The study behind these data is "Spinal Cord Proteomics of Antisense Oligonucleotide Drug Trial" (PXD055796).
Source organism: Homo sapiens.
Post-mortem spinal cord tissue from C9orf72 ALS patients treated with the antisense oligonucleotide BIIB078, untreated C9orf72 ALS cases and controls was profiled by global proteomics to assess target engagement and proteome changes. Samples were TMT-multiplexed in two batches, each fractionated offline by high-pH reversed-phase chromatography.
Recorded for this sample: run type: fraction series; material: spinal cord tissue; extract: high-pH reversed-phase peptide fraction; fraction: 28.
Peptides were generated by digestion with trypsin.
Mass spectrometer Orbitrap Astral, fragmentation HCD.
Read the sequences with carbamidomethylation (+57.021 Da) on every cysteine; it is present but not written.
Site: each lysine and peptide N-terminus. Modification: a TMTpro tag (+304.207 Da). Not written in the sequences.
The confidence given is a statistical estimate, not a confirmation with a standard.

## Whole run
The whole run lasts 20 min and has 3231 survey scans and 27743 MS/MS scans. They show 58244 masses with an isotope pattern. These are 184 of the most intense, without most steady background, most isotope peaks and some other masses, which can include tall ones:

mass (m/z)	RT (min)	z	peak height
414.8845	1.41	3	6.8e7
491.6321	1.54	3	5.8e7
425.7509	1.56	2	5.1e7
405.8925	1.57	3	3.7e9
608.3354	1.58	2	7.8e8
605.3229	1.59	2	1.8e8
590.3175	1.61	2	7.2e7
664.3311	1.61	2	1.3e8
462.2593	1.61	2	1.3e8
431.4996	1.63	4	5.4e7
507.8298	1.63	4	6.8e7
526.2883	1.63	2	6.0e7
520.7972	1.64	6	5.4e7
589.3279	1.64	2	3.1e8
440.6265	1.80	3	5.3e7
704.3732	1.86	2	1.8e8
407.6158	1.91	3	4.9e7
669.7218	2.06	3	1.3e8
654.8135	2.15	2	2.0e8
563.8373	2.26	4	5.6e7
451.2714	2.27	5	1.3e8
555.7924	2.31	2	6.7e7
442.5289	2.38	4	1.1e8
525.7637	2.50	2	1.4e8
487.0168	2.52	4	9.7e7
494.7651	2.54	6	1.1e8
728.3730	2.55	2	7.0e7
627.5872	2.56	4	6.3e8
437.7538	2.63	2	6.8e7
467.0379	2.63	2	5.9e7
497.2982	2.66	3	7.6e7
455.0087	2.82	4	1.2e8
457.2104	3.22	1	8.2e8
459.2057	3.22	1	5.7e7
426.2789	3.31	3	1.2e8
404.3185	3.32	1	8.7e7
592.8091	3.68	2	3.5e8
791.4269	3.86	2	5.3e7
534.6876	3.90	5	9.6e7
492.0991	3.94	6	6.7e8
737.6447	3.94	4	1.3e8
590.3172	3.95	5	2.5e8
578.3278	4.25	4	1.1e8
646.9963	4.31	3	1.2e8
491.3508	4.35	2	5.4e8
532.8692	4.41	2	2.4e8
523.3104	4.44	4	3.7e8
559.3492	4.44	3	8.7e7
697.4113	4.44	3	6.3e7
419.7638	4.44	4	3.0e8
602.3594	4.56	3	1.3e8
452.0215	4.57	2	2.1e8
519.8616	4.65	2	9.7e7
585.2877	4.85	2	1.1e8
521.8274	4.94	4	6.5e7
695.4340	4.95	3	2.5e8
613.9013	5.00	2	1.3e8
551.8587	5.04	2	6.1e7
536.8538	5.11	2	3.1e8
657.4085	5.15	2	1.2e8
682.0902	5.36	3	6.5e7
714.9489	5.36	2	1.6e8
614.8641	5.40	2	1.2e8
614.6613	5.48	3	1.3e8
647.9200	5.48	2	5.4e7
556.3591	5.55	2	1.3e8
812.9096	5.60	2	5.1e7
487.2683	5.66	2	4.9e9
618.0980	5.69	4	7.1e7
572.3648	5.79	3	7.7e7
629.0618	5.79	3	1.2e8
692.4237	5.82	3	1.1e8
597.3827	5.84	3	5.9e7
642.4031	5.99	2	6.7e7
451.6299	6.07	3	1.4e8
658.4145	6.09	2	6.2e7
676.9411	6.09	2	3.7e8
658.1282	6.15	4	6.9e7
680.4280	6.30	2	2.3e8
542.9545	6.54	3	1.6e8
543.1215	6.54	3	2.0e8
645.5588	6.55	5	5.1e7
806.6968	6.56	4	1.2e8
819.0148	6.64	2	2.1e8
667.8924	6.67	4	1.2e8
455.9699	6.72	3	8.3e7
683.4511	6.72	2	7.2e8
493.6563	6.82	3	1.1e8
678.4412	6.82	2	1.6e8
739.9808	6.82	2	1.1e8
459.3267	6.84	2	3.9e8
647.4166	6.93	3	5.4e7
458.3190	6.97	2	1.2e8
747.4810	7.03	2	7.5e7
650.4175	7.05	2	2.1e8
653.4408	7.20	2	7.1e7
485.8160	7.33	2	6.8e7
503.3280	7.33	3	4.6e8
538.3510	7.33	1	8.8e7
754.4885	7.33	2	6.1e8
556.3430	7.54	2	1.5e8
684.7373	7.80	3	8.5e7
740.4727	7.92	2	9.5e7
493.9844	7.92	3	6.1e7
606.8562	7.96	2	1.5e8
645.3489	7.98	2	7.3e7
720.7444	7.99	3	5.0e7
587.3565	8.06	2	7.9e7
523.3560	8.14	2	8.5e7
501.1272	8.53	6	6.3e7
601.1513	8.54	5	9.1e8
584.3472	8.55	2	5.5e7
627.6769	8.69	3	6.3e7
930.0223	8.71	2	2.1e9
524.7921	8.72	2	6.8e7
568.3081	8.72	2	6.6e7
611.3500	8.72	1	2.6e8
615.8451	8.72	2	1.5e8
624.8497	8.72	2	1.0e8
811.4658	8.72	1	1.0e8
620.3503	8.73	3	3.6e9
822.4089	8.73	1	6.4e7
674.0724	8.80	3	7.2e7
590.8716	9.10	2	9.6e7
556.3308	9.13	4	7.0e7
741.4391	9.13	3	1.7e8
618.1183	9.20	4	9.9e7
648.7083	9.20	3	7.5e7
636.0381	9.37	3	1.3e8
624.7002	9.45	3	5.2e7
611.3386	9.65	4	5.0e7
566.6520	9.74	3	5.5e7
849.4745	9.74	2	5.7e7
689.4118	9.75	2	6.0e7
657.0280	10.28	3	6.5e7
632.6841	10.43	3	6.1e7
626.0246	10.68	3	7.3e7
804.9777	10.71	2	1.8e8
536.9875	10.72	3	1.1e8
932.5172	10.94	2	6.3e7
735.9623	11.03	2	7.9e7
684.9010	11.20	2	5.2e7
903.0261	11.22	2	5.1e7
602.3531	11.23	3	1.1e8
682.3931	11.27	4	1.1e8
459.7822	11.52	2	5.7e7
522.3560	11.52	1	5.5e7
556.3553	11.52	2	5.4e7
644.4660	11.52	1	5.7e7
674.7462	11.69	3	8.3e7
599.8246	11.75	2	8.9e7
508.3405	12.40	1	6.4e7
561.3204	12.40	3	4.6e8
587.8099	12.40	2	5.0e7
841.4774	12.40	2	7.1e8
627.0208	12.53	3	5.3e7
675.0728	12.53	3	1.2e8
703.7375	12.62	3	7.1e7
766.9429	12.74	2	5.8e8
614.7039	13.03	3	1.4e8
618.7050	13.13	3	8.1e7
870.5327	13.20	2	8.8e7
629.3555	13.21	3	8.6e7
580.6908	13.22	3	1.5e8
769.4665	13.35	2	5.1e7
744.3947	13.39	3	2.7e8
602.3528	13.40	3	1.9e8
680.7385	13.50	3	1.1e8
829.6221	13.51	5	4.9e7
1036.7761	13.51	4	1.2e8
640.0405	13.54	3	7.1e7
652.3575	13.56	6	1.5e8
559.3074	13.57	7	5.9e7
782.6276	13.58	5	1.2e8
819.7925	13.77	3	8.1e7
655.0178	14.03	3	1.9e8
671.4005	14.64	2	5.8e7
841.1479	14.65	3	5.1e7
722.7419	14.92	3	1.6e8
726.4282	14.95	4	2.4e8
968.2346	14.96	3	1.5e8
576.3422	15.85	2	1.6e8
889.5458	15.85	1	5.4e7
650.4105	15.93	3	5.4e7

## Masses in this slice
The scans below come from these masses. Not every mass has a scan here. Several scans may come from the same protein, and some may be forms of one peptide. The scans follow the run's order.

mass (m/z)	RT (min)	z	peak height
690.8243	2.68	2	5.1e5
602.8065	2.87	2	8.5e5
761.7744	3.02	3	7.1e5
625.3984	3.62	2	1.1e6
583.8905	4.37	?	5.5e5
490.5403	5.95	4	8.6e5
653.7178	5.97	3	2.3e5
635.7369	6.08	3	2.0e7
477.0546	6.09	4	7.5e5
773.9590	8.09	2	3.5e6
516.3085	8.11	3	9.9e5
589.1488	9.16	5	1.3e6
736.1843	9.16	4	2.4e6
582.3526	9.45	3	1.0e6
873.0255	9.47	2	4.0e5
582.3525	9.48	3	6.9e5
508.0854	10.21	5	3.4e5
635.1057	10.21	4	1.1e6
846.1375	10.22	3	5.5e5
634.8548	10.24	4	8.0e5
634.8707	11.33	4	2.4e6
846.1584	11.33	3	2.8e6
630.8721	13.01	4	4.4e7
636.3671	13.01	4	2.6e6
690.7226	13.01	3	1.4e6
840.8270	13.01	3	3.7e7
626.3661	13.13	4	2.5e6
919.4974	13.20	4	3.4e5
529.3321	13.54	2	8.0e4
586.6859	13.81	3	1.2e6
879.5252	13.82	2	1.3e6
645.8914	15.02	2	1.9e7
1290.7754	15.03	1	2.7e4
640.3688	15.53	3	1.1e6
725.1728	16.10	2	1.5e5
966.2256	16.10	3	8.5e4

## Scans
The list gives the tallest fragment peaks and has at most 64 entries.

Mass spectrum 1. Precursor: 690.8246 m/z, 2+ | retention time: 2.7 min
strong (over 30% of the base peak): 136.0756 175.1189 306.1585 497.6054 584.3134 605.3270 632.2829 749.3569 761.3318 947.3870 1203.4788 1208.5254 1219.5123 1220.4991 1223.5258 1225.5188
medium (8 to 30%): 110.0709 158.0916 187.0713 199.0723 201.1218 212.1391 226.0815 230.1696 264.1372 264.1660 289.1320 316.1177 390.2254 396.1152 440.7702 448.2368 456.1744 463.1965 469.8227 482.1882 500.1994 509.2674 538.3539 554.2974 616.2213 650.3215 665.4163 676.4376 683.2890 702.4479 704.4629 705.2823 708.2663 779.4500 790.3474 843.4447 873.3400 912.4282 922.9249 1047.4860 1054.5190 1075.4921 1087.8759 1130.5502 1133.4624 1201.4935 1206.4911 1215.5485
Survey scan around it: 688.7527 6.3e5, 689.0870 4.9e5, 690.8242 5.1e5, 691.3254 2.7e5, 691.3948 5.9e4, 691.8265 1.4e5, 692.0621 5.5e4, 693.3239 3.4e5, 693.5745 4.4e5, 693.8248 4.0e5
Peaks accounted for: 136.0756 -> imm. Y | 158.0916 -> y1-NH3 | 175.1189 -> y1 | 289.1320 -> y2-NH3 | 306.1585 -> y2 | 456.1744 -> internal EYY | 632.2829 -> y4 | 749.3569 -> b4 | 761.3318 -> y5 | 912.4282 -> b5 | 947.3870 -> y7 | 1075.4921 -> b6
Proposed peptide: EADEYYMR (prob. 0.99)
From: Protein shisa-6 (SHISA6, Q6ZSJ9)

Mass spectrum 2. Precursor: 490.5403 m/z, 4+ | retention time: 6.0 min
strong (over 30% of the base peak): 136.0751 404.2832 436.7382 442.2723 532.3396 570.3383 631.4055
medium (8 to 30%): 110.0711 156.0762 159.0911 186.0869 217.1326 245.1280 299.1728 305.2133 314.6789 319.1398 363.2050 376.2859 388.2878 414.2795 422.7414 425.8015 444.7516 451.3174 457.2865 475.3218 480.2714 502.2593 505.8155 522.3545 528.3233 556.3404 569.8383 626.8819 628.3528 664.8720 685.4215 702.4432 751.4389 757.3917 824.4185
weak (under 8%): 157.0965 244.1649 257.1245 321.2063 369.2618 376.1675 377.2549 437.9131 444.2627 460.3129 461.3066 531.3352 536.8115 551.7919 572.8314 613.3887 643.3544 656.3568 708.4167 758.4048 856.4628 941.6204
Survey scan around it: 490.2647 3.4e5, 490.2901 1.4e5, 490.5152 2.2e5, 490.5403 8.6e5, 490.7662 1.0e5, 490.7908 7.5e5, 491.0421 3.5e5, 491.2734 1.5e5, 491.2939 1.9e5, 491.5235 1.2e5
Peaks accounted for: 110.0711 -> imm. H | 136.0751 -> imm. Y | 156.0762 -> y1 | 257.1245 -> internal ANA | 299.1728 -> internal NAL | 305.2133 -> intact tag | 319.1398 -> y2 | 376.2859 -> a1 | 404.2832 -> b1 | 444.7516 -> y4^2 | 475.3218 -> b2 | 480.2714 -> y5^2 | 532.3396 -> b3 | 536.8115 -> y6^2 | 613.3887 -> b4-H2O | 631.4055 -> b4 | 656.3568 -> y9-NH3^2 | 664.8720 -> y9^2 | 702.4432 -> b5 | 751.4389 -> y3
Proposed peptide: VAGVANALAHKYH (prob. 0.99)
From: Hemoglobin subunit beta (HBB, P68871) (or a close relative)

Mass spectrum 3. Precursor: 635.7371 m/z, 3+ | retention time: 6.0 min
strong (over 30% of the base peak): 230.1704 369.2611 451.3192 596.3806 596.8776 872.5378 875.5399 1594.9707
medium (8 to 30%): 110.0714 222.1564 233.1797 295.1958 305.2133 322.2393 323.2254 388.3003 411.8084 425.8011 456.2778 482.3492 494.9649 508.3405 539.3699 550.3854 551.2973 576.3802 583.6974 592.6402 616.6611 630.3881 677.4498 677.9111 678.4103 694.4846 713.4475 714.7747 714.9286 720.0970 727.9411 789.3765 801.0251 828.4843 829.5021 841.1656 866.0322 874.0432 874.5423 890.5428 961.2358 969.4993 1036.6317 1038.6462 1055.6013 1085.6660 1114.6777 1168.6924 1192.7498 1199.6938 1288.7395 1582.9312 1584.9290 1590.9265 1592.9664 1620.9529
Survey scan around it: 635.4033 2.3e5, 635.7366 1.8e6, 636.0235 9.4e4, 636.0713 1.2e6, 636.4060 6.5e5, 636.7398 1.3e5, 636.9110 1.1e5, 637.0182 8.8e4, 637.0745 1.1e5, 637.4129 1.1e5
Peaks accounted for: 305.2133 -> intact tag | 369.2611 -> b1^2 | 425.8011 -> b2^2 | 451.3192 -> y1 | 482.3492 -> b3^2 | 539.3699 -> b4^2 | 550.3854 -> y2 | 596.8776 -> b5^2 | 678.4103 -> b6^2 | 713.4475 -> y3 | 727.9411 -> b7^2 | 828.4843 -> y4 | 1055.6013 -> y6 | 1168.6924 -> y7 | 1192.7498 -> b5
Proposed peptide: KLINDYVK (prob. 0.99)
From: Alpha-1-antichymotrypsin (SERPINA3, P01011)

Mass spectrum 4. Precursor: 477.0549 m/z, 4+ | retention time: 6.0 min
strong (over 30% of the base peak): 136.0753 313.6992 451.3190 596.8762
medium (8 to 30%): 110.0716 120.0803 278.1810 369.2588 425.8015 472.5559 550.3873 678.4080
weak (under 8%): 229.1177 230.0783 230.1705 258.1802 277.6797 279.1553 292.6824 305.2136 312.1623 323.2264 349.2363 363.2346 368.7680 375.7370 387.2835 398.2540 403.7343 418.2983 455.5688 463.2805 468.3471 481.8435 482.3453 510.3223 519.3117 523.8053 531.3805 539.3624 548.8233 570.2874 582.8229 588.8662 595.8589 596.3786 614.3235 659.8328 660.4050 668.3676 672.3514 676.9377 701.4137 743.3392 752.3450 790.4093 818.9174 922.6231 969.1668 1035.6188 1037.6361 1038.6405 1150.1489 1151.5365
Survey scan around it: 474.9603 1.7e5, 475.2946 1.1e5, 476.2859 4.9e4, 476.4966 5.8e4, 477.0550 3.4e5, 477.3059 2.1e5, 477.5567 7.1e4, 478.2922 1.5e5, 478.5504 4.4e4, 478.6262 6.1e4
The same neutral mass as scan 3, at another charge and at about the same time. Recurring here: that scan's b1^2, b2^2, b3^2, b4^2, b5^2, b6^2, y1 and y2.
Peaks accounted for: 136.0753 -> imm. Y | 305.2136 -> intact tag | 369.2588 -> b1^2 | 425.8015 -> b2^2 | 451.3190 -> y1 | 472.5559 -> parent-H2O^4 | 482.3453 -> b3^2 | 539.3624 -> b4^2 | 550.3873 -> y2 | 596.8762 -> b5^2 | 678.4080 -> b6^2
Proposed peptide: KLINDYVK (prob. 0.99)
From: Alpha-1-antichymotrypsin (SERPINA3, P01011)

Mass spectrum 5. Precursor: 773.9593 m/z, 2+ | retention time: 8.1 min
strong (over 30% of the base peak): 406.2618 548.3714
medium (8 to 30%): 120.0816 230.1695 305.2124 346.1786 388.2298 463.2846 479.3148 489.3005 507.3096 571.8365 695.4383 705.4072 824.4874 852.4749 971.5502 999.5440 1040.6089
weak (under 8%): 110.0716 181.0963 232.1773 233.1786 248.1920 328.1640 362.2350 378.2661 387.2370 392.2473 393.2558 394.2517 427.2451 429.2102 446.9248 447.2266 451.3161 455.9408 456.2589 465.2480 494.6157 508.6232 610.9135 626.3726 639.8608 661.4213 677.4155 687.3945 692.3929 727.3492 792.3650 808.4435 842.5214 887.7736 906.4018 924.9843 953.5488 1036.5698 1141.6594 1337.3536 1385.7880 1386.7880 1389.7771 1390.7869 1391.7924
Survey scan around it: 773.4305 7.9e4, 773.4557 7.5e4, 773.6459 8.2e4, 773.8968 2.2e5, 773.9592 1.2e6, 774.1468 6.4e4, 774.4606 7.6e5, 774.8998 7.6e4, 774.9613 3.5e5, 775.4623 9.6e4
Peaks accounted for: 120.0816 -> imm. F | 305.2124 -> intact tag | 378.2661 -> a1 | 406.2618 -> b1 | 451.3161 -> y1 | 479.3148 -> a2 | 489.3005 -> b2-H2O | 507.3096 -> b2 | 548.3714 -> y2 | 677.4155 -> a4 | 687.3945 -> b4-H2O | 695.4383 -> y3 | 705.4072 -> b4 | 824.4874 -> a5 | 852.4749 -> b5 | 971.5502 -> a6 | 999.5440 -> b6 | 1040.6089 -> y6 | 1141.6594 -> y7
Proposed peptide: TTPTFFPK (prob. 0.99)
From: Lysosomal alpha-glucosidase (GAA, P10253)

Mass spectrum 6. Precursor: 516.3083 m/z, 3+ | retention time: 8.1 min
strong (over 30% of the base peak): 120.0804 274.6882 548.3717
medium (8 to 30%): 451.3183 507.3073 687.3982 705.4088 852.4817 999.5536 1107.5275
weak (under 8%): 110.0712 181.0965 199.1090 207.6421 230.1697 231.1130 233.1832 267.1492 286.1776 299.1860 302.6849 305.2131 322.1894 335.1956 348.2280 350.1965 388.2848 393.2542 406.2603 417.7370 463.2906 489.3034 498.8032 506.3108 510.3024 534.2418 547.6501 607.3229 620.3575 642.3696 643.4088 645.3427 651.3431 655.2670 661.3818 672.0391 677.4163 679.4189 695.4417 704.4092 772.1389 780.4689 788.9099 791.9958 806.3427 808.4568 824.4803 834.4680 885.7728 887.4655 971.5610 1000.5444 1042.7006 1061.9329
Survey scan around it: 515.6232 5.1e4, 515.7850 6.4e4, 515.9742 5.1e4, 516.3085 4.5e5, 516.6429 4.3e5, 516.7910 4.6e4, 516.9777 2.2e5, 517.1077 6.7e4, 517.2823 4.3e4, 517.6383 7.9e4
Same neutral mass as scan 5, at another charge and at about the same time. The peaks in common include scan 5's b1, b2, b4, b5, b6, y1, y2 and y3.
Peaks accounted for: 120.0804 -> imm. F | 181.0965 -> internal TP-H2O | 199.1090 -> internal TP | 274.6882 -> y2^2 | 305.2131 -> intact tag | 348.2280 -> y3^2 | 406.2603 -> b1 | 451.3183 -> y1 | 489.3034 -> b2-H2O | 507.3073 -> b2 | 510.3024 -> parent-H2O^3 | 548.3717 -> y2 | 677.4163 -> a4 | 687.3982 -> b4-H2O | 695.4417 -> y3 | 705.4088 -> b4 | 824.4803 -> a5 | 834.4680 -> b5-H2O | 852.4817 -> b5 | 999.5536 -> b6
Proposed peptide: TTPTFFPK (prob. 0.99)
From: Lysosomal alpha-glucosidase (GAA, P10253)

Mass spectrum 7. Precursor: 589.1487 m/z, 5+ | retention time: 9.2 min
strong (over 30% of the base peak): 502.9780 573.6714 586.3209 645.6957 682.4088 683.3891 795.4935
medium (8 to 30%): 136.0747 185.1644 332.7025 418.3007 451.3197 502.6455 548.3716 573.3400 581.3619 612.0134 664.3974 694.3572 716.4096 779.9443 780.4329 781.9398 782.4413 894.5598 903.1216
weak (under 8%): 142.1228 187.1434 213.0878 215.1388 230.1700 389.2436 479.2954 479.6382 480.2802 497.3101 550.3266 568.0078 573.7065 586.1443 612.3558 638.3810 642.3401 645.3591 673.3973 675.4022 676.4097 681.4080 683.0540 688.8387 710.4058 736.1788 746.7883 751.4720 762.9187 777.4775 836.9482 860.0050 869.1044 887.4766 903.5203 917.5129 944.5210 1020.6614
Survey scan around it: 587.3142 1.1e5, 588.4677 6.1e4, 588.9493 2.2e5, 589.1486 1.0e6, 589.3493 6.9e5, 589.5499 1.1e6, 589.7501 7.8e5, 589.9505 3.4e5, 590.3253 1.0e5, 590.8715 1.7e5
Peaks accounted for: 136.0747 -> imm. Y | 187.1434 -> internal TL-CO | 213.0878 -> internal DP | 215.1388 -> internal TL | 418.3007 -> b1 | 451.3197 -> y1 | 479.2954 -> y7^3 | 502.9780 -> y8^3 | 548.3716 -> y2 | 573.6714 -> y10^3 | 581.3619 -> b2 | 612.0134 -> y11^3 | 645.6957 -> y12^3 | 664.3974 -> b3-H2O | 682.4088 -> b3 | 683.3891 -> y13^3 | 716.4096 -> y14^3 | 736.1788 -> parent^4 | 777.4775 -> b4-H2O | 795.4935 -> b4 | 860.0050 -> y10^2 | 894.5598 -> b5 | 917.5129 -> y11^2
Proposed peptide: LYTLVLTDPDAPSRKDPK (prob. 0.99)
From: Phosphatidylethanolamine-binding protein 1 (PEBP1, P30086)

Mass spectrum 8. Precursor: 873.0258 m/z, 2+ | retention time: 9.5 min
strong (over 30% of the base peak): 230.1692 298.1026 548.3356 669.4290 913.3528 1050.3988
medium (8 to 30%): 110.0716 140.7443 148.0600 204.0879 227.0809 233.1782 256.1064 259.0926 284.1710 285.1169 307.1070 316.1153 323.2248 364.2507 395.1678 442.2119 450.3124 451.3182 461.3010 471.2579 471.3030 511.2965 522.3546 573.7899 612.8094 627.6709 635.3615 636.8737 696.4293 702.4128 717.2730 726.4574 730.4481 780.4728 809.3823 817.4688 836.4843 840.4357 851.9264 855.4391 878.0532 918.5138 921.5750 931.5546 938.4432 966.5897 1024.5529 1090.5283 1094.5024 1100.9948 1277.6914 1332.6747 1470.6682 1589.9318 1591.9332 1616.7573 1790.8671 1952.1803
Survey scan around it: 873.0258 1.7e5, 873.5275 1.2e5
Peaks accounted for: 451.3182 -> y1 | 461.3010 -> b2 | 522.3546 -> y2 | 548.3356 -> b3 | 635.3615 -> b4 | 669.4290 -> y3 | 730.4481 -> b5-H2O | 817.4688 -> b6-H2O | 1277.6914 -> b10-NH3
Proposed peptide: GVSSLSIQFAK (prob. 0.99)
From: F-actin-uncapping protein LRRC16A (CARMIL1, Q5VZK9)

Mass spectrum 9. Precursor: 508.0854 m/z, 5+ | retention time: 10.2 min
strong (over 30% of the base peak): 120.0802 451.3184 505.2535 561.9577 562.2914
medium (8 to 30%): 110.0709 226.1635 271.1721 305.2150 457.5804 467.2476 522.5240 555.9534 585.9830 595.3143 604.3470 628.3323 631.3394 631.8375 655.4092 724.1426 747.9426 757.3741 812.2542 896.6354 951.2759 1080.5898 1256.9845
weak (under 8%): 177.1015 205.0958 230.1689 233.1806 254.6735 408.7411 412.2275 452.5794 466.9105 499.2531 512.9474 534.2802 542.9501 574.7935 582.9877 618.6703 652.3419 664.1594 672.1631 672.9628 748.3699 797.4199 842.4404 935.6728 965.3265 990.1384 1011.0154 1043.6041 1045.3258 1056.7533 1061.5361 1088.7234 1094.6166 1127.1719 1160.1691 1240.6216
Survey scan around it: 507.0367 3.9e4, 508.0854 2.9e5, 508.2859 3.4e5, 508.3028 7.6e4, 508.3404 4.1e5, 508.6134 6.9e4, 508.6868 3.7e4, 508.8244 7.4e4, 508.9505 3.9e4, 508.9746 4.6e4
Peaks accounted for: 110.0709 -> imm. H | 120.0802 -> imm. F | 177.1015 -> internal FG-CO | 205.0958 -> internal FG | 226.1635 -> y1^2 | 254.6735 -> y2^2 | 305.2150 -> intact tag | 408.7411 -> b4^2 | 451.3184 -> y1 | 466.9105 -> b9^3 | 467.2476 -> b9^3+i | 505.2535 -> b10^3 | 542.9501 -> b11^3 | 561.9577 -> b12^3 | 562.2914 -> b12^3+i | 574.7935 -> b7^2 | 631.3394 -> b8^2 | 631.8375 -> b8^2+i | 655.4092 -> y3 | 748.3699 -> b10-H2O^2 | 757.3741 -> b10^2 | 842.4404 -> b12^2
Proposed peptide: VQFHTCAIHDLGVVFGK (prob. 0.99)
From: Tensin-1 (TNS1, Q9HBL0)

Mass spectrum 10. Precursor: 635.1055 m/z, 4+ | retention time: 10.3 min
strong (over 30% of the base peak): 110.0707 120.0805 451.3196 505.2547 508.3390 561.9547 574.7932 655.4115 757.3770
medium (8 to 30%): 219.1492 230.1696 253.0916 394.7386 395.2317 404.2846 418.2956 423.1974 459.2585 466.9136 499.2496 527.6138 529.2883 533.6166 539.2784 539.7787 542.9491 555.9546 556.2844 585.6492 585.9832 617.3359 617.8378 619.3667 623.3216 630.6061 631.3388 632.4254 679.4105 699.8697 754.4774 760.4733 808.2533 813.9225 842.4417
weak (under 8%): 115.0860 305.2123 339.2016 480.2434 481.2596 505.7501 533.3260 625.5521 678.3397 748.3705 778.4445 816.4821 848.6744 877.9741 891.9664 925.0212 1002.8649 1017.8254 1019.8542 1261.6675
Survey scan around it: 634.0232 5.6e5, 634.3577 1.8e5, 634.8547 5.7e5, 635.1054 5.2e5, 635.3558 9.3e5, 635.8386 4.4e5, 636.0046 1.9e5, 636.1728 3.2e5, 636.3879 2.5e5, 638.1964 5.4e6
Peaks accounted for: 110.0707 -> imm. H | 120.0805 -> imm. F | 253.0916 -> internal HD | 305.2123 -> intact tag | 404.2846 -> b1 | 423.1974 -> internal HDLG | 451.3196 -> y1 | 459.2585 -> b5^2 | 466.9136 -> b9^3 | 505.2547 -> b10^3 | 508.3390 -> y2 | 539.2784 -> b6^2 | 539.7787 -> b6^2+i | 542.9491 -> b11^3 | 561.9547 -> b12^3 | 574.7932 -> b7^2 | 630.6061 -> parent-NH3^4 | 631.3388 -> b8^2 | 655.4115 -> y3 | 679.4105 -> b3 | 699.8697 -> b9^2 | 748.3705 -> b10-H2O^2 | 754.4774 -> y4 | 757.3770 -> b10^2 | 813.9225 -> b11^2 | 816.4821 -> b4 | 842.4417 -> b12^2 | 891.9664 -> b13^2 | 1261.6675 -> b8
Proposed peptide: VQFHTCAIHDLGVVFGK at M+1 (prob. 0.99)
From: Tensin-1 (TNS1, Q9HBL0)

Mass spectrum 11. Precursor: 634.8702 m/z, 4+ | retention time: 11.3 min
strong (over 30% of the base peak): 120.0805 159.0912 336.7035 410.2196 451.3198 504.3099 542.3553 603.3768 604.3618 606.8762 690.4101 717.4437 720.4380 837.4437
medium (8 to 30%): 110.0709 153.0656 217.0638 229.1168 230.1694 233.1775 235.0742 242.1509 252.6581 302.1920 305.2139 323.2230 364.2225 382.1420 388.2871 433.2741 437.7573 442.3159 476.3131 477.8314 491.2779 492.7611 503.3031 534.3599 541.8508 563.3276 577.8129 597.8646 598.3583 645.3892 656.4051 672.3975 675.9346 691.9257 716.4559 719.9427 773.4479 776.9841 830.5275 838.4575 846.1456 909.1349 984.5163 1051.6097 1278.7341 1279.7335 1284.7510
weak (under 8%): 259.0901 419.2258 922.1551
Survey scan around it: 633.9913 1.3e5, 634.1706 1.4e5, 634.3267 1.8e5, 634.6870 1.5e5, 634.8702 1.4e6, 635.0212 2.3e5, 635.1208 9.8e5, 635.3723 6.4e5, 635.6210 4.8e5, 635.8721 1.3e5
Peaks accounted for: 120.0805 -> imm. F | 217.0638 -> internal SM[Oxidation]-H2O | 229.1168 -> internal VE | 235.0742 -> internal SM[Oxidation] | 242.1509 -> internal LGA | 259.0901 -> internal EE | 305.2139 -> intact tag | 382.1420 -> internal SM[Oxidation]F | 433.2741 -> b1 | 442.3159 -> y2^2 | 451.3198 -> y1 | 476.3131 -> a2 | 477.8314 -> y3^2 | 504.3099 -> b2 | 542.3553 -> y4^2 | 597.8646 -> y5-H2O^2 | 598.3583 -> y5-NH3^2 | 603.3768 -> b3 | 606.8762 -> y5^2 | 656.4051 -> y6^2 | 672.3975 -> b4-H2O | 690.4101 -> b4 | 691.9257 -> y7^2 | 720.4380 -> y8^2 | 773.4479 -> b5-CH4SO | 776.9841 -> y9^2 | 837.4437 -> b5 | 984.5163 -> b6
Proposed peptide: QAVSM[Oxidation]FLGAVEEAKK (prob. 0.99)
From: Alpha-aminoadipic semialdehyde dehydrogenase (ALDH7A1, P49419)

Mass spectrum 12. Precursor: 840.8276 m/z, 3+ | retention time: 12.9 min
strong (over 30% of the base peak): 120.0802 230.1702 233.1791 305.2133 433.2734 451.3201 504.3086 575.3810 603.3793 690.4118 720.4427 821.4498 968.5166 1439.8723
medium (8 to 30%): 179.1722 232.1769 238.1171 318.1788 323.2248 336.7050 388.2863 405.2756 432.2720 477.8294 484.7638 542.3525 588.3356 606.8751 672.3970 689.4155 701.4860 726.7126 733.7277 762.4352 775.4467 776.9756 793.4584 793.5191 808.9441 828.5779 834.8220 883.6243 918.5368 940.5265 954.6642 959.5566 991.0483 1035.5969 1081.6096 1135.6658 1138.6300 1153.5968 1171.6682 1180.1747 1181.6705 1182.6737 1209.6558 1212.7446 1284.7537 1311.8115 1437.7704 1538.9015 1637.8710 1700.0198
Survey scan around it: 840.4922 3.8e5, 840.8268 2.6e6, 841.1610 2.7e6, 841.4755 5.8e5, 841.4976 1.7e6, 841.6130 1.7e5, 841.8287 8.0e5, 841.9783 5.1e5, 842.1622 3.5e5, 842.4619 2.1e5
Compared with scan 11, the neutral mass is about 15.99 Da lighter. The peaks in common include scan 11's b3, b4, y1, y3^2, y4^2, y5^2, y8^2 and y9^2. Moved by the same mass: scan 11's b5 to 821.4498, b6 to 968.5166.
Peaks accounted for: 120.0802 -> imm. F | 305.2133 -> intact tag | 318.1788 -> internal FLG | 405.2756 -> a1 | 433.2734 -> b1 | 451.3201 -> y1 | 477.8294 -> y3^2 | 504.3086 -> b2 | 542.3525 -> y4^2 | 575.3810 -> a3 | 603.3793 -> b3 | 606.8751 -> y5^2 | 672.3970 -> b4-H2O | 690.4118 -> b4 | 720.4427 -> y8^2 | 762.4352 -> internal EEAK | 776.9756 -> y9^2 | 793.4584 -> a5 | 821.4498 -> b5 | 834.8220 -> parent-H2O^3 | 883.6243 -> y2 | 940.5265 -> a6 | 954.6642 -> y3 | 959.5566 -> y12^2 | 968.5166 -> b6 | 1035.5969 -> b14^2 | 1081.6096 -> b7 | 1138.6300 -> b8 | 1181.6705 -> a9 | 1209.6558 -> b9 | 1212.7446 -> y5 | 1311.8115 -> y6 | 1437.7704 -> b11 | 1439.8723 -> y8 | 1637.8710 -> b13 | 1700.0198 -> y10
Proposed peptide: QAVSMFLGAVEEAKK (prob. 0.99)
From: Alpha-aminoadipic semialdehyde dehydrogenase (ALDH7A1, P49419)

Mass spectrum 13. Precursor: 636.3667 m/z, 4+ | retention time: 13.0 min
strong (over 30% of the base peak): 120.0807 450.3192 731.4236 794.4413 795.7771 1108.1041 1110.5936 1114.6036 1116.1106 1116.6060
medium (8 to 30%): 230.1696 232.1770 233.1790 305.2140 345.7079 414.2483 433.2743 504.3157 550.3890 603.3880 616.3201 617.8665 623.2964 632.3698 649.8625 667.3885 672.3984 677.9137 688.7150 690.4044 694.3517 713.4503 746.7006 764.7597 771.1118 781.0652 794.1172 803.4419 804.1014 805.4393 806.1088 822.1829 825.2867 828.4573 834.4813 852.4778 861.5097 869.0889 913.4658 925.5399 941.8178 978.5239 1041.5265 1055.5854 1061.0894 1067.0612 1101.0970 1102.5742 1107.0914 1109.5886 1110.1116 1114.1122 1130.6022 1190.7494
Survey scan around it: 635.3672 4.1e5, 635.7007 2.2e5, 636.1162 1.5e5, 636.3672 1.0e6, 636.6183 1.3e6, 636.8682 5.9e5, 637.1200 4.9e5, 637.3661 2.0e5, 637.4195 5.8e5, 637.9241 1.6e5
Against scan 12, the neutral mass is about 21.98 Da heavier. The peaks in common include that scan's b1, b2, b3 and b4. Moved by the same mass, divided by the ion's charge: scan 12's y5^2 to 617.8665, y8^2 to 731.4236.
Peaks accounted for: 120.0807 -> imm. F | 305.2140 -> intact tag | 433.2743 -> b1 | 504.3157 -> b2 | 603.3880 -> b3 | 617.8665 -> y5^2 | 667.3885 -> y6^2 | 672.3984 -> b4-H2O | 690.4044 -> b4 | 731.4236 -> y8^2 | 803.4419 -> b5-H2O | 861.5097 -> y10^2 | 1055.5854 -> y14^2
Proposed peptide: QAVSMFLGAVEEAKK with a sodium ion in place of a proton (+21.982 Da) (unlocalised) (prob. 0.90)
From: Alpha-aminoadipic semialdehyde dehydrogenase (ALDH7A1, P49419)

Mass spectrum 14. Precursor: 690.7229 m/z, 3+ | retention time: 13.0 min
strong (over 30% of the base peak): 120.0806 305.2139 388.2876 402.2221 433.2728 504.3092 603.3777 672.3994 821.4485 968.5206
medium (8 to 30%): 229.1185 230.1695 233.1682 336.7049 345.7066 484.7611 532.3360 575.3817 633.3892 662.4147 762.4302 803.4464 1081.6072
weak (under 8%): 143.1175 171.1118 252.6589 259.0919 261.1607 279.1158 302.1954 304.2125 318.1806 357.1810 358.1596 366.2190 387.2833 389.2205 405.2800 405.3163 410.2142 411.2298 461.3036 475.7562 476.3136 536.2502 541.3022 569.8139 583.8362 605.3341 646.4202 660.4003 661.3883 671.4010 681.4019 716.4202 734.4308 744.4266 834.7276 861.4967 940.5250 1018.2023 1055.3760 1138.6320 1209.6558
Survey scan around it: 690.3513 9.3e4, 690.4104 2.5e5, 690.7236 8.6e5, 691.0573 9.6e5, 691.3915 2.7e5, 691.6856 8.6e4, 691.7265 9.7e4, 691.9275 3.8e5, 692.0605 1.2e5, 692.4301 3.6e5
Against scan 12, this peptide measures about 450.31 Da lighter. The peaks in common include that scan's b1, b2, b3, b5, b6, b7, b8 and b9. Shifted by that mass: that scan's y5 to 762.4302 (y4 here), y6 to 861.4967 (y5 here).
Peaks accounted for: 120.0806 -> imm. F | 143.1175 -> internal AV-CO | 171.1118 -> internal AV | 229.1185 -> internal VE | 261.1607 -> internal FL | 279.1158 -> internal MF | 305.2139 -> intact tag | 318.1806 -> internal FLG | 389.2205 -> internal FLGA | 405.2800 -> a1 | 433.2728 -> b1 | 476.3136 -> a2 | 504.3092 -> b2 | 575.3817 -> a3 | 603.3777 -> b3 | 633.3892 -> y3 | 672.3994 -> b4-H2O | 744.4266 -> y4-H2O | 762.4302 -> y4 | 803.4464 -> b5-H2O | 821.4485 -> b5 | 861.4967 -> y5 | 940.5250 -> a6 | 968.5206 -> b6 | 1081.6072 -> b7 | 1138.6320 -> b8 | 1209.6558 -> b9
Proposed peptide: QAVSMFLGAVEE[Dehydrated]AK (prob. 0.60) or QAVSMFLGAVE[Dehydrated]EAK (prob. 0.25)
From: Alpha-aminoadipic semialdehyde dehydrogenase (ALDH7A1, P49419)

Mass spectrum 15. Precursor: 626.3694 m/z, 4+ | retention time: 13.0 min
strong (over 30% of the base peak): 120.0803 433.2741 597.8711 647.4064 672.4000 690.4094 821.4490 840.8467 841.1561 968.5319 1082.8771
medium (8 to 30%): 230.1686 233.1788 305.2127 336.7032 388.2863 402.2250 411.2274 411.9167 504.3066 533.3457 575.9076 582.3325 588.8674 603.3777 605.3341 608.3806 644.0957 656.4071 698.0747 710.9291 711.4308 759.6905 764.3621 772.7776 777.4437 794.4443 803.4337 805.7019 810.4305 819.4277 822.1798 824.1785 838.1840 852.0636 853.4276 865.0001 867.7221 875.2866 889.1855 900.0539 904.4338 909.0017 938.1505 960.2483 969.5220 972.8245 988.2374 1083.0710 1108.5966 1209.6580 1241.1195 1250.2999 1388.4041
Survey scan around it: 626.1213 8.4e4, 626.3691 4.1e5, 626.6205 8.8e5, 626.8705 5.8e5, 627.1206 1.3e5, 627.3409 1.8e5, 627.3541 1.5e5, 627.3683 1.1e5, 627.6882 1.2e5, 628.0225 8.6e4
Against scan 12, the neutral mass is about 18.01 Da lighter. Recurring here: scan 12's b1, b2, b3, b4, b5, b6 and b9. Moved by the same mass, divided by the ion's charge: that scan's y4^2 to 533.3457, y5^2 to 597.8711, y8^2 to 711.4308.
Peaks accounted for: 120.0803 -> imm. F | 305.2127 -> intact tag | 433.2741 -> b1 | 504.3066 -> b2 | 533.3457 -> y4^2 | 588.8674 -> y5-H2O^2 | 597.8711 -> y5^2 | 603.3777 -> b3 | 647.4064 -> y6^2 | 672.4000 -> b4-H2O | 690.4094 -> b4 | 711.4308 -> y8^2 | 803.4337 -> b5-H2O | 821.4490 -> b5 | 968.5319 -> b6 | 1209.6580 -> b9
Proposed peptide: QAVSMFLGAVEE[Dehydrated]AKK (prob. 0.70) or QAVSMFLGAVE[Dehydrated]EAKK (prob. 0.15)
From: Alpha-aminoadipic semialdehyde dehydrogenase (ALDH7A1, P49419)

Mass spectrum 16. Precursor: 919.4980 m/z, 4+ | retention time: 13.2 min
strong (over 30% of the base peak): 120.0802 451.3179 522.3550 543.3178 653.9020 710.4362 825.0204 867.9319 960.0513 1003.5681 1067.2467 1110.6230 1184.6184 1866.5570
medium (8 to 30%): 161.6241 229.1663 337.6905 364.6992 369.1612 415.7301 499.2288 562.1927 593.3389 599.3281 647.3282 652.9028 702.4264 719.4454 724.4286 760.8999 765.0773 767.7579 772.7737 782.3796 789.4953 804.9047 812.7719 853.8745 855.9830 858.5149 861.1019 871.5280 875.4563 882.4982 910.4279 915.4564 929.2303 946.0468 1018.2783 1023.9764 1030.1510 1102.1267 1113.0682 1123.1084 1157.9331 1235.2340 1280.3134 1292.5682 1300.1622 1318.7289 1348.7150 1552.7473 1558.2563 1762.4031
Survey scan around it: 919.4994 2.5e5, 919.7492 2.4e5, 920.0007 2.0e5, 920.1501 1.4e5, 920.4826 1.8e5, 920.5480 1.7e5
Peaks accounted for: 451.3179 -> y1 | 522.3550 -> y2 | 702.4264 -> b7-NH3^2 | 724.4286 -> y4 | 871.5280 -> b11-NH3^2 | 882.4982 -> y6 | 960.0513 -> b12^2 | 1003.5681 -> b13^2 | 1102.1267 -> b15-NH3^2 | 1110.6230 -> y8 | 1184.6184 -> y21^2
Proposed peptide: VLEDNKLPGAICSLTCGGADIGTAMAK (prob. 0.90)
From: Alpha-aminoadipic semialdehyde dehydrogenase (ALDH7A1, P49419)

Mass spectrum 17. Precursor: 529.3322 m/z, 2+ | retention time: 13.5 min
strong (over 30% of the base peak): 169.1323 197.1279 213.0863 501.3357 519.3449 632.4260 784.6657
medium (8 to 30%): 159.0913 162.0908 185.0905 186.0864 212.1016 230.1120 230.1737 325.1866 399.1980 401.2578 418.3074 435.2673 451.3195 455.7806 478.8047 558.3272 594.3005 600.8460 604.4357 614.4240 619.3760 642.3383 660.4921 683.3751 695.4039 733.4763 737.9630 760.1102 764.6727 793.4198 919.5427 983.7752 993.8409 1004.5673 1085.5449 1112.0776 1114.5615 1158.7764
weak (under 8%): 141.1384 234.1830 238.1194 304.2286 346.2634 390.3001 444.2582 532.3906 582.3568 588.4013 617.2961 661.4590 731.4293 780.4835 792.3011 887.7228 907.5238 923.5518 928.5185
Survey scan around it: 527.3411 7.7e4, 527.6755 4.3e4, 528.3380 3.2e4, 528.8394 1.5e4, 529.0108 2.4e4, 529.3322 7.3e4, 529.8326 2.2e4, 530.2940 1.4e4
Peaks accounted for: no ion series assigned
Proposed peptide: not identified

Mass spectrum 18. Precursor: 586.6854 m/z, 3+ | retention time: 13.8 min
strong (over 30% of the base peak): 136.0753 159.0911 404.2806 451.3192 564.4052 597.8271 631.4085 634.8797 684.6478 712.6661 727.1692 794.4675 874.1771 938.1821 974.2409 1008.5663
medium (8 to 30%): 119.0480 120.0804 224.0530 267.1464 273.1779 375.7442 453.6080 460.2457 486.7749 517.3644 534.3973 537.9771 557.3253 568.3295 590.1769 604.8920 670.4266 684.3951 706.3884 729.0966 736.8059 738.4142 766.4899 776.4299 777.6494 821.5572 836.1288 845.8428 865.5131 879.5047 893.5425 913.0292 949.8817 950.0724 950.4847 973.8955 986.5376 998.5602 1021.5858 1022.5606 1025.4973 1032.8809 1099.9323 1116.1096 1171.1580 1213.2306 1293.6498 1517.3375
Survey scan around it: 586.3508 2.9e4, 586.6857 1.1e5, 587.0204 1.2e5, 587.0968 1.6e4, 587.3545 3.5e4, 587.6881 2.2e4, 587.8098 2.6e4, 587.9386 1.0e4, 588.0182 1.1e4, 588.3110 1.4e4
Peaks accounted for: 136.0753 -> imm. Y | 159.0911 -> imm. W | 375.7442 -> y3^2 | 404.2806 -> b1 | 451.3192 -> y1 | 517.3644 -> b2 | 564.4052 -> y2 | 631.4085 -> b3 | 794.4675 -> b4 | 865.5131 -> y4 | 893.5425 -> b5 | 1008.5663 -> b6
Proposed peptide: VLNYVDWIK (prob. 0.99)
From: Complement C1r subcomponent (C1R, P00736)

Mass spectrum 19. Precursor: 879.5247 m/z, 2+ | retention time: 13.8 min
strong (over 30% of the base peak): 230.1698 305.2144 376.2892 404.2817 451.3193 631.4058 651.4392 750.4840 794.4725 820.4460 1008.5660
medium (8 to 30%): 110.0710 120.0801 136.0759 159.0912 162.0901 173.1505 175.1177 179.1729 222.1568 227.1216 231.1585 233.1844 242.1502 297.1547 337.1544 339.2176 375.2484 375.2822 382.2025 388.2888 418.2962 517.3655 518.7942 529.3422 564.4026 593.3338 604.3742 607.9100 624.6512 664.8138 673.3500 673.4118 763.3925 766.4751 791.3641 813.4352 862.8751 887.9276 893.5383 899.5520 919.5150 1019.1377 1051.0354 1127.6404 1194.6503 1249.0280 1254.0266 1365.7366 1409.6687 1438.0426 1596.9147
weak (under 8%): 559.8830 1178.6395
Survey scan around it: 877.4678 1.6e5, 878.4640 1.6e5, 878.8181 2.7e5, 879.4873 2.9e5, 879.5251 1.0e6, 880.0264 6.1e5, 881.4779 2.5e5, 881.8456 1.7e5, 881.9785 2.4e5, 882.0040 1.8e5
Same neutral mass as scan 18, at another charge and at about the same time. The peaks in common include that scan's b1, b2, b3, b4, b5, b6, y1 and y2.
Peaks accounted for: 136.0759 -> imm. Y | 159.0912 -> imm. W | 305.2144 -> intact tag | 376.2892 -> a1 | 404.2817 -> b1 | 451.3193 -> y1 | 517.3655 -> b2 | 564.4026 -> y2 | 631.4058 -> b3 | 750.4840 -> y3 | 766.4751 -> a4 | 794.4725 -> b4 | 893.5383 -> b5 | 1008.5660 -> b6 | 1127.6404 -> y6 | 1194.6503 -> b7
Proposed peptide: VLNYVDWIK (prob. 0.99)
From: Complement C1r subcomponent (C1R, P00736)

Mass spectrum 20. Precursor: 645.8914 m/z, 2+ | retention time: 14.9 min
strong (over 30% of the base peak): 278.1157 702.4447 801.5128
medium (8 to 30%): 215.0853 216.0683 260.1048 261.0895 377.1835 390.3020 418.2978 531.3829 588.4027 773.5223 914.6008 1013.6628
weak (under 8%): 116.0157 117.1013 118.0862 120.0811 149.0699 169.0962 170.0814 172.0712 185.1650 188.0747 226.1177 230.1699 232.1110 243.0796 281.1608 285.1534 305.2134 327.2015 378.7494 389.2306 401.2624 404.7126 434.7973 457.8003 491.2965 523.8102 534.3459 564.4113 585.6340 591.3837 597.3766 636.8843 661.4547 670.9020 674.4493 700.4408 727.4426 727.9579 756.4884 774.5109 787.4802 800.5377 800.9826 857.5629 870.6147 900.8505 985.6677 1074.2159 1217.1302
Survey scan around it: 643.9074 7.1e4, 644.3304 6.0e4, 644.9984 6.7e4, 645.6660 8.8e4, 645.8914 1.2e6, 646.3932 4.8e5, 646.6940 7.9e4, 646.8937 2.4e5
Peaks accounted for: 118.0862 -> y1 | 172.0712 -> internal GN | 260.1048 -> y2-H2O | 278.1157 -> y2 | 285.1534 -> internal LGN | 305.2134 -> intact tag | 327.2015 -> internal NVL | 377.1835 -> y3 | 390.3020 -> a1 | 418.2978 -> b1 | 531.3829 -> b2 | 588.4027 -> b3 | 636.8843 -> parent-H2O^2 | 674.4493 -> a4 | 702.4447 -> b4 | 773.5223 -> a5 | 801.5128 -> b5 | 914.6008 -> b6 | 985.6677 -> a7 | 1013.6628 -> b7
Proposed peptide: LLGNVLVCV (prob. 0.98)
From: Hemoglobin subunit beta (HBB, P68871) (or a close relative)

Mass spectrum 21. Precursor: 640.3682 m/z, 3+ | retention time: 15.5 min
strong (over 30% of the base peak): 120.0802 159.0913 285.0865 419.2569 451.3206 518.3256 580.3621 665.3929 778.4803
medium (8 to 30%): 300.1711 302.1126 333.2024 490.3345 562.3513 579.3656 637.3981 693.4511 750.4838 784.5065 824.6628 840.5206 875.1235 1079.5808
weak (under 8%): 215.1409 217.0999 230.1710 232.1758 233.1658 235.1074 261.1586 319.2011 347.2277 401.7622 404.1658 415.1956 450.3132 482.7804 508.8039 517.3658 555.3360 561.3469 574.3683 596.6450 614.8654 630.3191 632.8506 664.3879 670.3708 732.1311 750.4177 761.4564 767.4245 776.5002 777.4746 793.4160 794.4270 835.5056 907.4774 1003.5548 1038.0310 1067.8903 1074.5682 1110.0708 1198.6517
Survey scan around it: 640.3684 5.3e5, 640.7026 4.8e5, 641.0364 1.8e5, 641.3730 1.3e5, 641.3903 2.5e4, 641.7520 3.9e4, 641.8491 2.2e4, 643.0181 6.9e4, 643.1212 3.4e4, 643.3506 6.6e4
Peaks accounted for: 120.0802 -> imm. F | 159.0913 -> imm. W | 233.1658 -> internal FI-CO | 261.1586 -> internal FI | 300.1711 -> internal IW | 302.1126 -> internal WD | 347.2277 -> y3^2 | 415.1956 -> internal IWD | 419.2569 -> b1 | 451.3206 -> y1 | 490.3345 -> a2 | 518.3256 -> b2 | 562.3513 -> y2-H2O | 580.3621 -> y2 | 637.3981 -> a3 | 665.3929 -> b3 | 693.4511 -> y3 | 750.4838 -> a4 | 761.4564 -> b4-NH3 | 778.4803 -> b4 | 840.5206 -> y4 | 1079.5808 -> b6
Proposed peptide: NVFIWDFIEK (prob. 0.80) or NVFIWDFLEK (prob. 0.15)
From: DENN domain-containing protein 5B (DENND5B, Q6ZUT9) (or a close relative)

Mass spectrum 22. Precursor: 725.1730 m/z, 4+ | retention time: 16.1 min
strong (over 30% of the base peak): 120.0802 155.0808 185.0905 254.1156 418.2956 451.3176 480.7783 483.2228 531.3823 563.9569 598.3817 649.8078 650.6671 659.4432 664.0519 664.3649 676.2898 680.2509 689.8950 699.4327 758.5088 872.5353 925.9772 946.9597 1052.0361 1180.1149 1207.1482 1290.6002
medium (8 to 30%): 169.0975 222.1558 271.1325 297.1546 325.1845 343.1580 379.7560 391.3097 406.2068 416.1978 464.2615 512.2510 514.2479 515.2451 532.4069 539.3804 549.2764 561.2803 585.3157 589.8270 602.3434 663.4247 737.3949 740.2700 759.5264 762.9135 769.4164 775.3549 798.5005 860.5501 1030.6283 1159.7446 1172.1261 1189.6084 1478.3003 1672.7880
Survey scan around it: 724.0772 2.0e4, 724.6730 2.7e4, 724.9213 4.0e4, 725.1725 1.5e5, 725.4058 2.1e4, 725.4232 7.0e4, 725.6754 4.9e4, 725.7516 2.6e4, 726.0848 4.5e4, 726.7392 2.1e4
Peaks accounted for: 120.0802 -> imm. F | 325.1845 -> internal QVP | 343.1580 -> internal PSSA | 418.2956 -> b1 | 451.3176 -> y1 | 531.3823 -> b2 | 598.3817 -> y2 | 659.4432 -> b3 | 699.4327 -> y3 | 758.5088 -> b4 | 798.5005 -> y4
Proposed peptide: LLQVPSSAFADVEVLGPAVTFK at M+1 (prob. 0.90)
From: Receptor-type tyrosine-protein phosphatase N2 (PTPRN2, Q92932)

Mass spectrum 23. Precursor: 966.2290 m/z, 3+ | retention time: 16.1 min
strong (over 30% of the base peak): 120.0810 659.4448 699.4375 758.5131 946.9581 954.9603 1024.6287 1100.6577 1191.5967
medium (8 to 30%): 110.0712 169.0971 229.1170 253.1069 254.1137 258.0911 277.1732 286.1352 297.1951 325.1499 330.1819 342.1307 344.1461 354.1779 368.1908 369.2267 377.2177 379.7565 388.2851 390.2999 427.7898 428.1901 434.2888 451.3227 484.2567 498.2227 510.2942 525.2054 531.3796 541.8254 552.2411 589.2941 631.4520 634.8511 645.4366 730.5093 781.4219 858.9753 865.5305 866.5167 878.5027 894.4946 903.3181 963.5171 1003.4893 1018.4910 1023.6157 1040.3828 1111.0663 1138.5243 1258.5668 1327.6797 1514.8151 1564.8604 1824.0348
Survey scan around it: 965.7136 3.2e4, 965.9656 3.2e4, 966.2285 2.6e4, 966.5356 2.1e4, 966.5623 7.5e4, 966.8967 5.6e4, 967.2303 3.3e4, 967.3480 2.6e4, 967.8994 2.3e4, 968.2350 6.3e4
Peaks accounted for: 120.0810 -> imm. F | 344.1461 -> internal DVE | 390.2999 -> a1 | 434.2888 -> y1-NH3 | 451.3227 -> y1 | 531.3796 -> b2 | 631.4520 -> a3 | 659.4448 -> b3 | 699.4375 -> y3 | 758.5131 -> b4 | 1023.6157 -> y7 | 1100.6577 -> b8
Proposed peptide: LLQVPSSAFADVEVLGPAVTFK (prob. 0.90)
From: Receptor-type tyrosine-protein phosphatase N2 (PTPRN2, Q92932)

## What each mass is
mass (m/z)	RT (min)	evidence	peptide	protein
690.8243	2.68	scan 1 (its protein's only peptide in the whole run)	EADEYYMR	SHISA6 (rests on one peptide)
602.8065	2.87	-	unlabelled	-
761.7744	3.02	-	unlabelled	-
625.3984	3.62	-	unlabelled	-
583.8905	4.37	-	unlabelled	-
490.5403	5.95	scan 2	VAGVANALAHKYH	HBB (or a close relative)
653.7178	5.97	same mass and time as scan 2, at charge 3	VAGVANALAHKYH	HBB (or a close relative)
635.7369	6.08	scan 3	KLINDYVK	SERPINA3
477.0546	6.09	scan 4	KLINDYVK	SERPINA3
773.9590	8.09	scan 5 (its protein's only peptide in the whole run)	TTPTFFPK	GAA (rests on one peptide)
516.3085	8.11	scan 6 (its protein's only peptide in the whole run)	TTPTFFPK	GAA (rests on one peptide)
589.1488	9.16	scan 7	LYTLVLTDPDAPSRKDPK	PEBP1
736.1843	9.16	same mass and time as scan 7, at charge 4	LYTLVLTDPDAPSRKDPK	PEBP1
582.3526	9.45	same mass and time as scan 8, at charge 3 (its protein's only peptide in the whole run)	GVSSLSIQFAK	CARMIL1 (rests on one peptide)
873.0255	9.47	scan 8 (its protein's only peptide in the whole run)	GVSSLSIQFAK	CARMIL1 (rests on one peptide)
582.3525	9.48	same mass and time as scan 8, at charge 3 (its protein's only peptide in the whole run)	GVSSLSIQFAK	CARMIL1 (rests on one peptide)
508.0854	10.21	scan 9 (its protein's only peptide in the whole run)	VQFHTCAIHDLGVVFGK	TNS1 (rests on one peptide)
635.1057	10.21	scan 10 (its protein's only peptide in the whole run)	VQFHTCAIHDLGVVFGK at M+1	TNS1 (rests on one peptide)
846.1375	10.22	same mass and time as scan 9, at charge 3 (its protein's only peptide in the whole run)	VQFHTCAIHDLGVVFGK	TNS1 (rests on one peptide)
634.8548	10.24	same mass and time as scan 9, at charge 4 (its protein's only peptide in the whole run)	VQFHTCAIHDLGVVFGK	TNS1 (rests on one peptide)
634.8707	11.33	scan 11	QAVSM[Oxidation]FLGAVEEAKK	ALDH7A1
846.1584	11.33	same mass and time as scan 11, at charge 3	QAVSM[Oxidation]FLGAVEEAKK	ALDH7A1
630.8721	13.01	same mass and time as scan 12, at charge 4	QAVSMFLGAVEEAKK	ALDH7A1
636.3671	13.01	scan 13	QAVSMFLGAVEEAKK with a sodium ion in place of a proton (+21.982 Da); the site is not settled	ALDH7A1
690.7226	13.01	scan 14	QAVSMFLGAVEE[Dehydrated]AK (site uncertain)	ALDH7A1
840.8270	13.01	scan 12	QAVSMFLGAVEEAKK	ALDH7A1
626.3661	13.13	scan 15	QAVSMFLGAVEE[Dehydrated]AKK (site uncertain)	ALDH7A1
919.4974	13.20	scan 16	VLEDNKLPGAICSLTCGGADIGTAMAK	ALDH7A1
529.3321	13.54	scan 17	unlabelled	-
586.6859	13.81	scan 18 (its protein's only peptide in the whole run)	VLNYVDWIK	C1R (rests on one peptide)
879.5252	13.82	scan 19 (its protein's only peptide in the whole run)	VLNYVDWIK	C1R (rests on one peptide)
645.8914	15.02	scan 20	LLGNVLVCV	HBB (or a close relative)
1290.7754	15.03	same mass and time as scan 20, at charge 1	LLGNVLVCV	HBB (or a close relative)
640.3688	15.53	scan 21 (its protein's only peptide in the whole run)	NVFIWDFIEK (I or L uncertain)	DENND5B (or a close relative) (rests on one peptide)
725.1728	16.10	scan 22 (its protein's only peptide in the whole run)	LLQVPSSAFADVEVLGPAVTFK at M+1	PTPRN2 (rests on one peptide)
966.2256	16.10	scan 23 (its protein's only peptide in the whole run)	LLQVPSSAFADVEVLGPAVTFK	PTPRN2 (rests on one peptide)

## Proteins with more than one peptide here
- Scans 2 and 20: 2 peptides of Hemoglobin subunit beta (HBB, P68871). These scans cover residues 106-114 and 135-147 of its 147 residues. Each could also come from a close relative.
- Scans 11, 12, 13, 14, 15 and 16: 3 peptides of Alpha-aminoadipic semialdehyde dehydrogenase (ALDH7A1, P49419). These scans cover residues 237-263 and 376-390 of its 539 residues.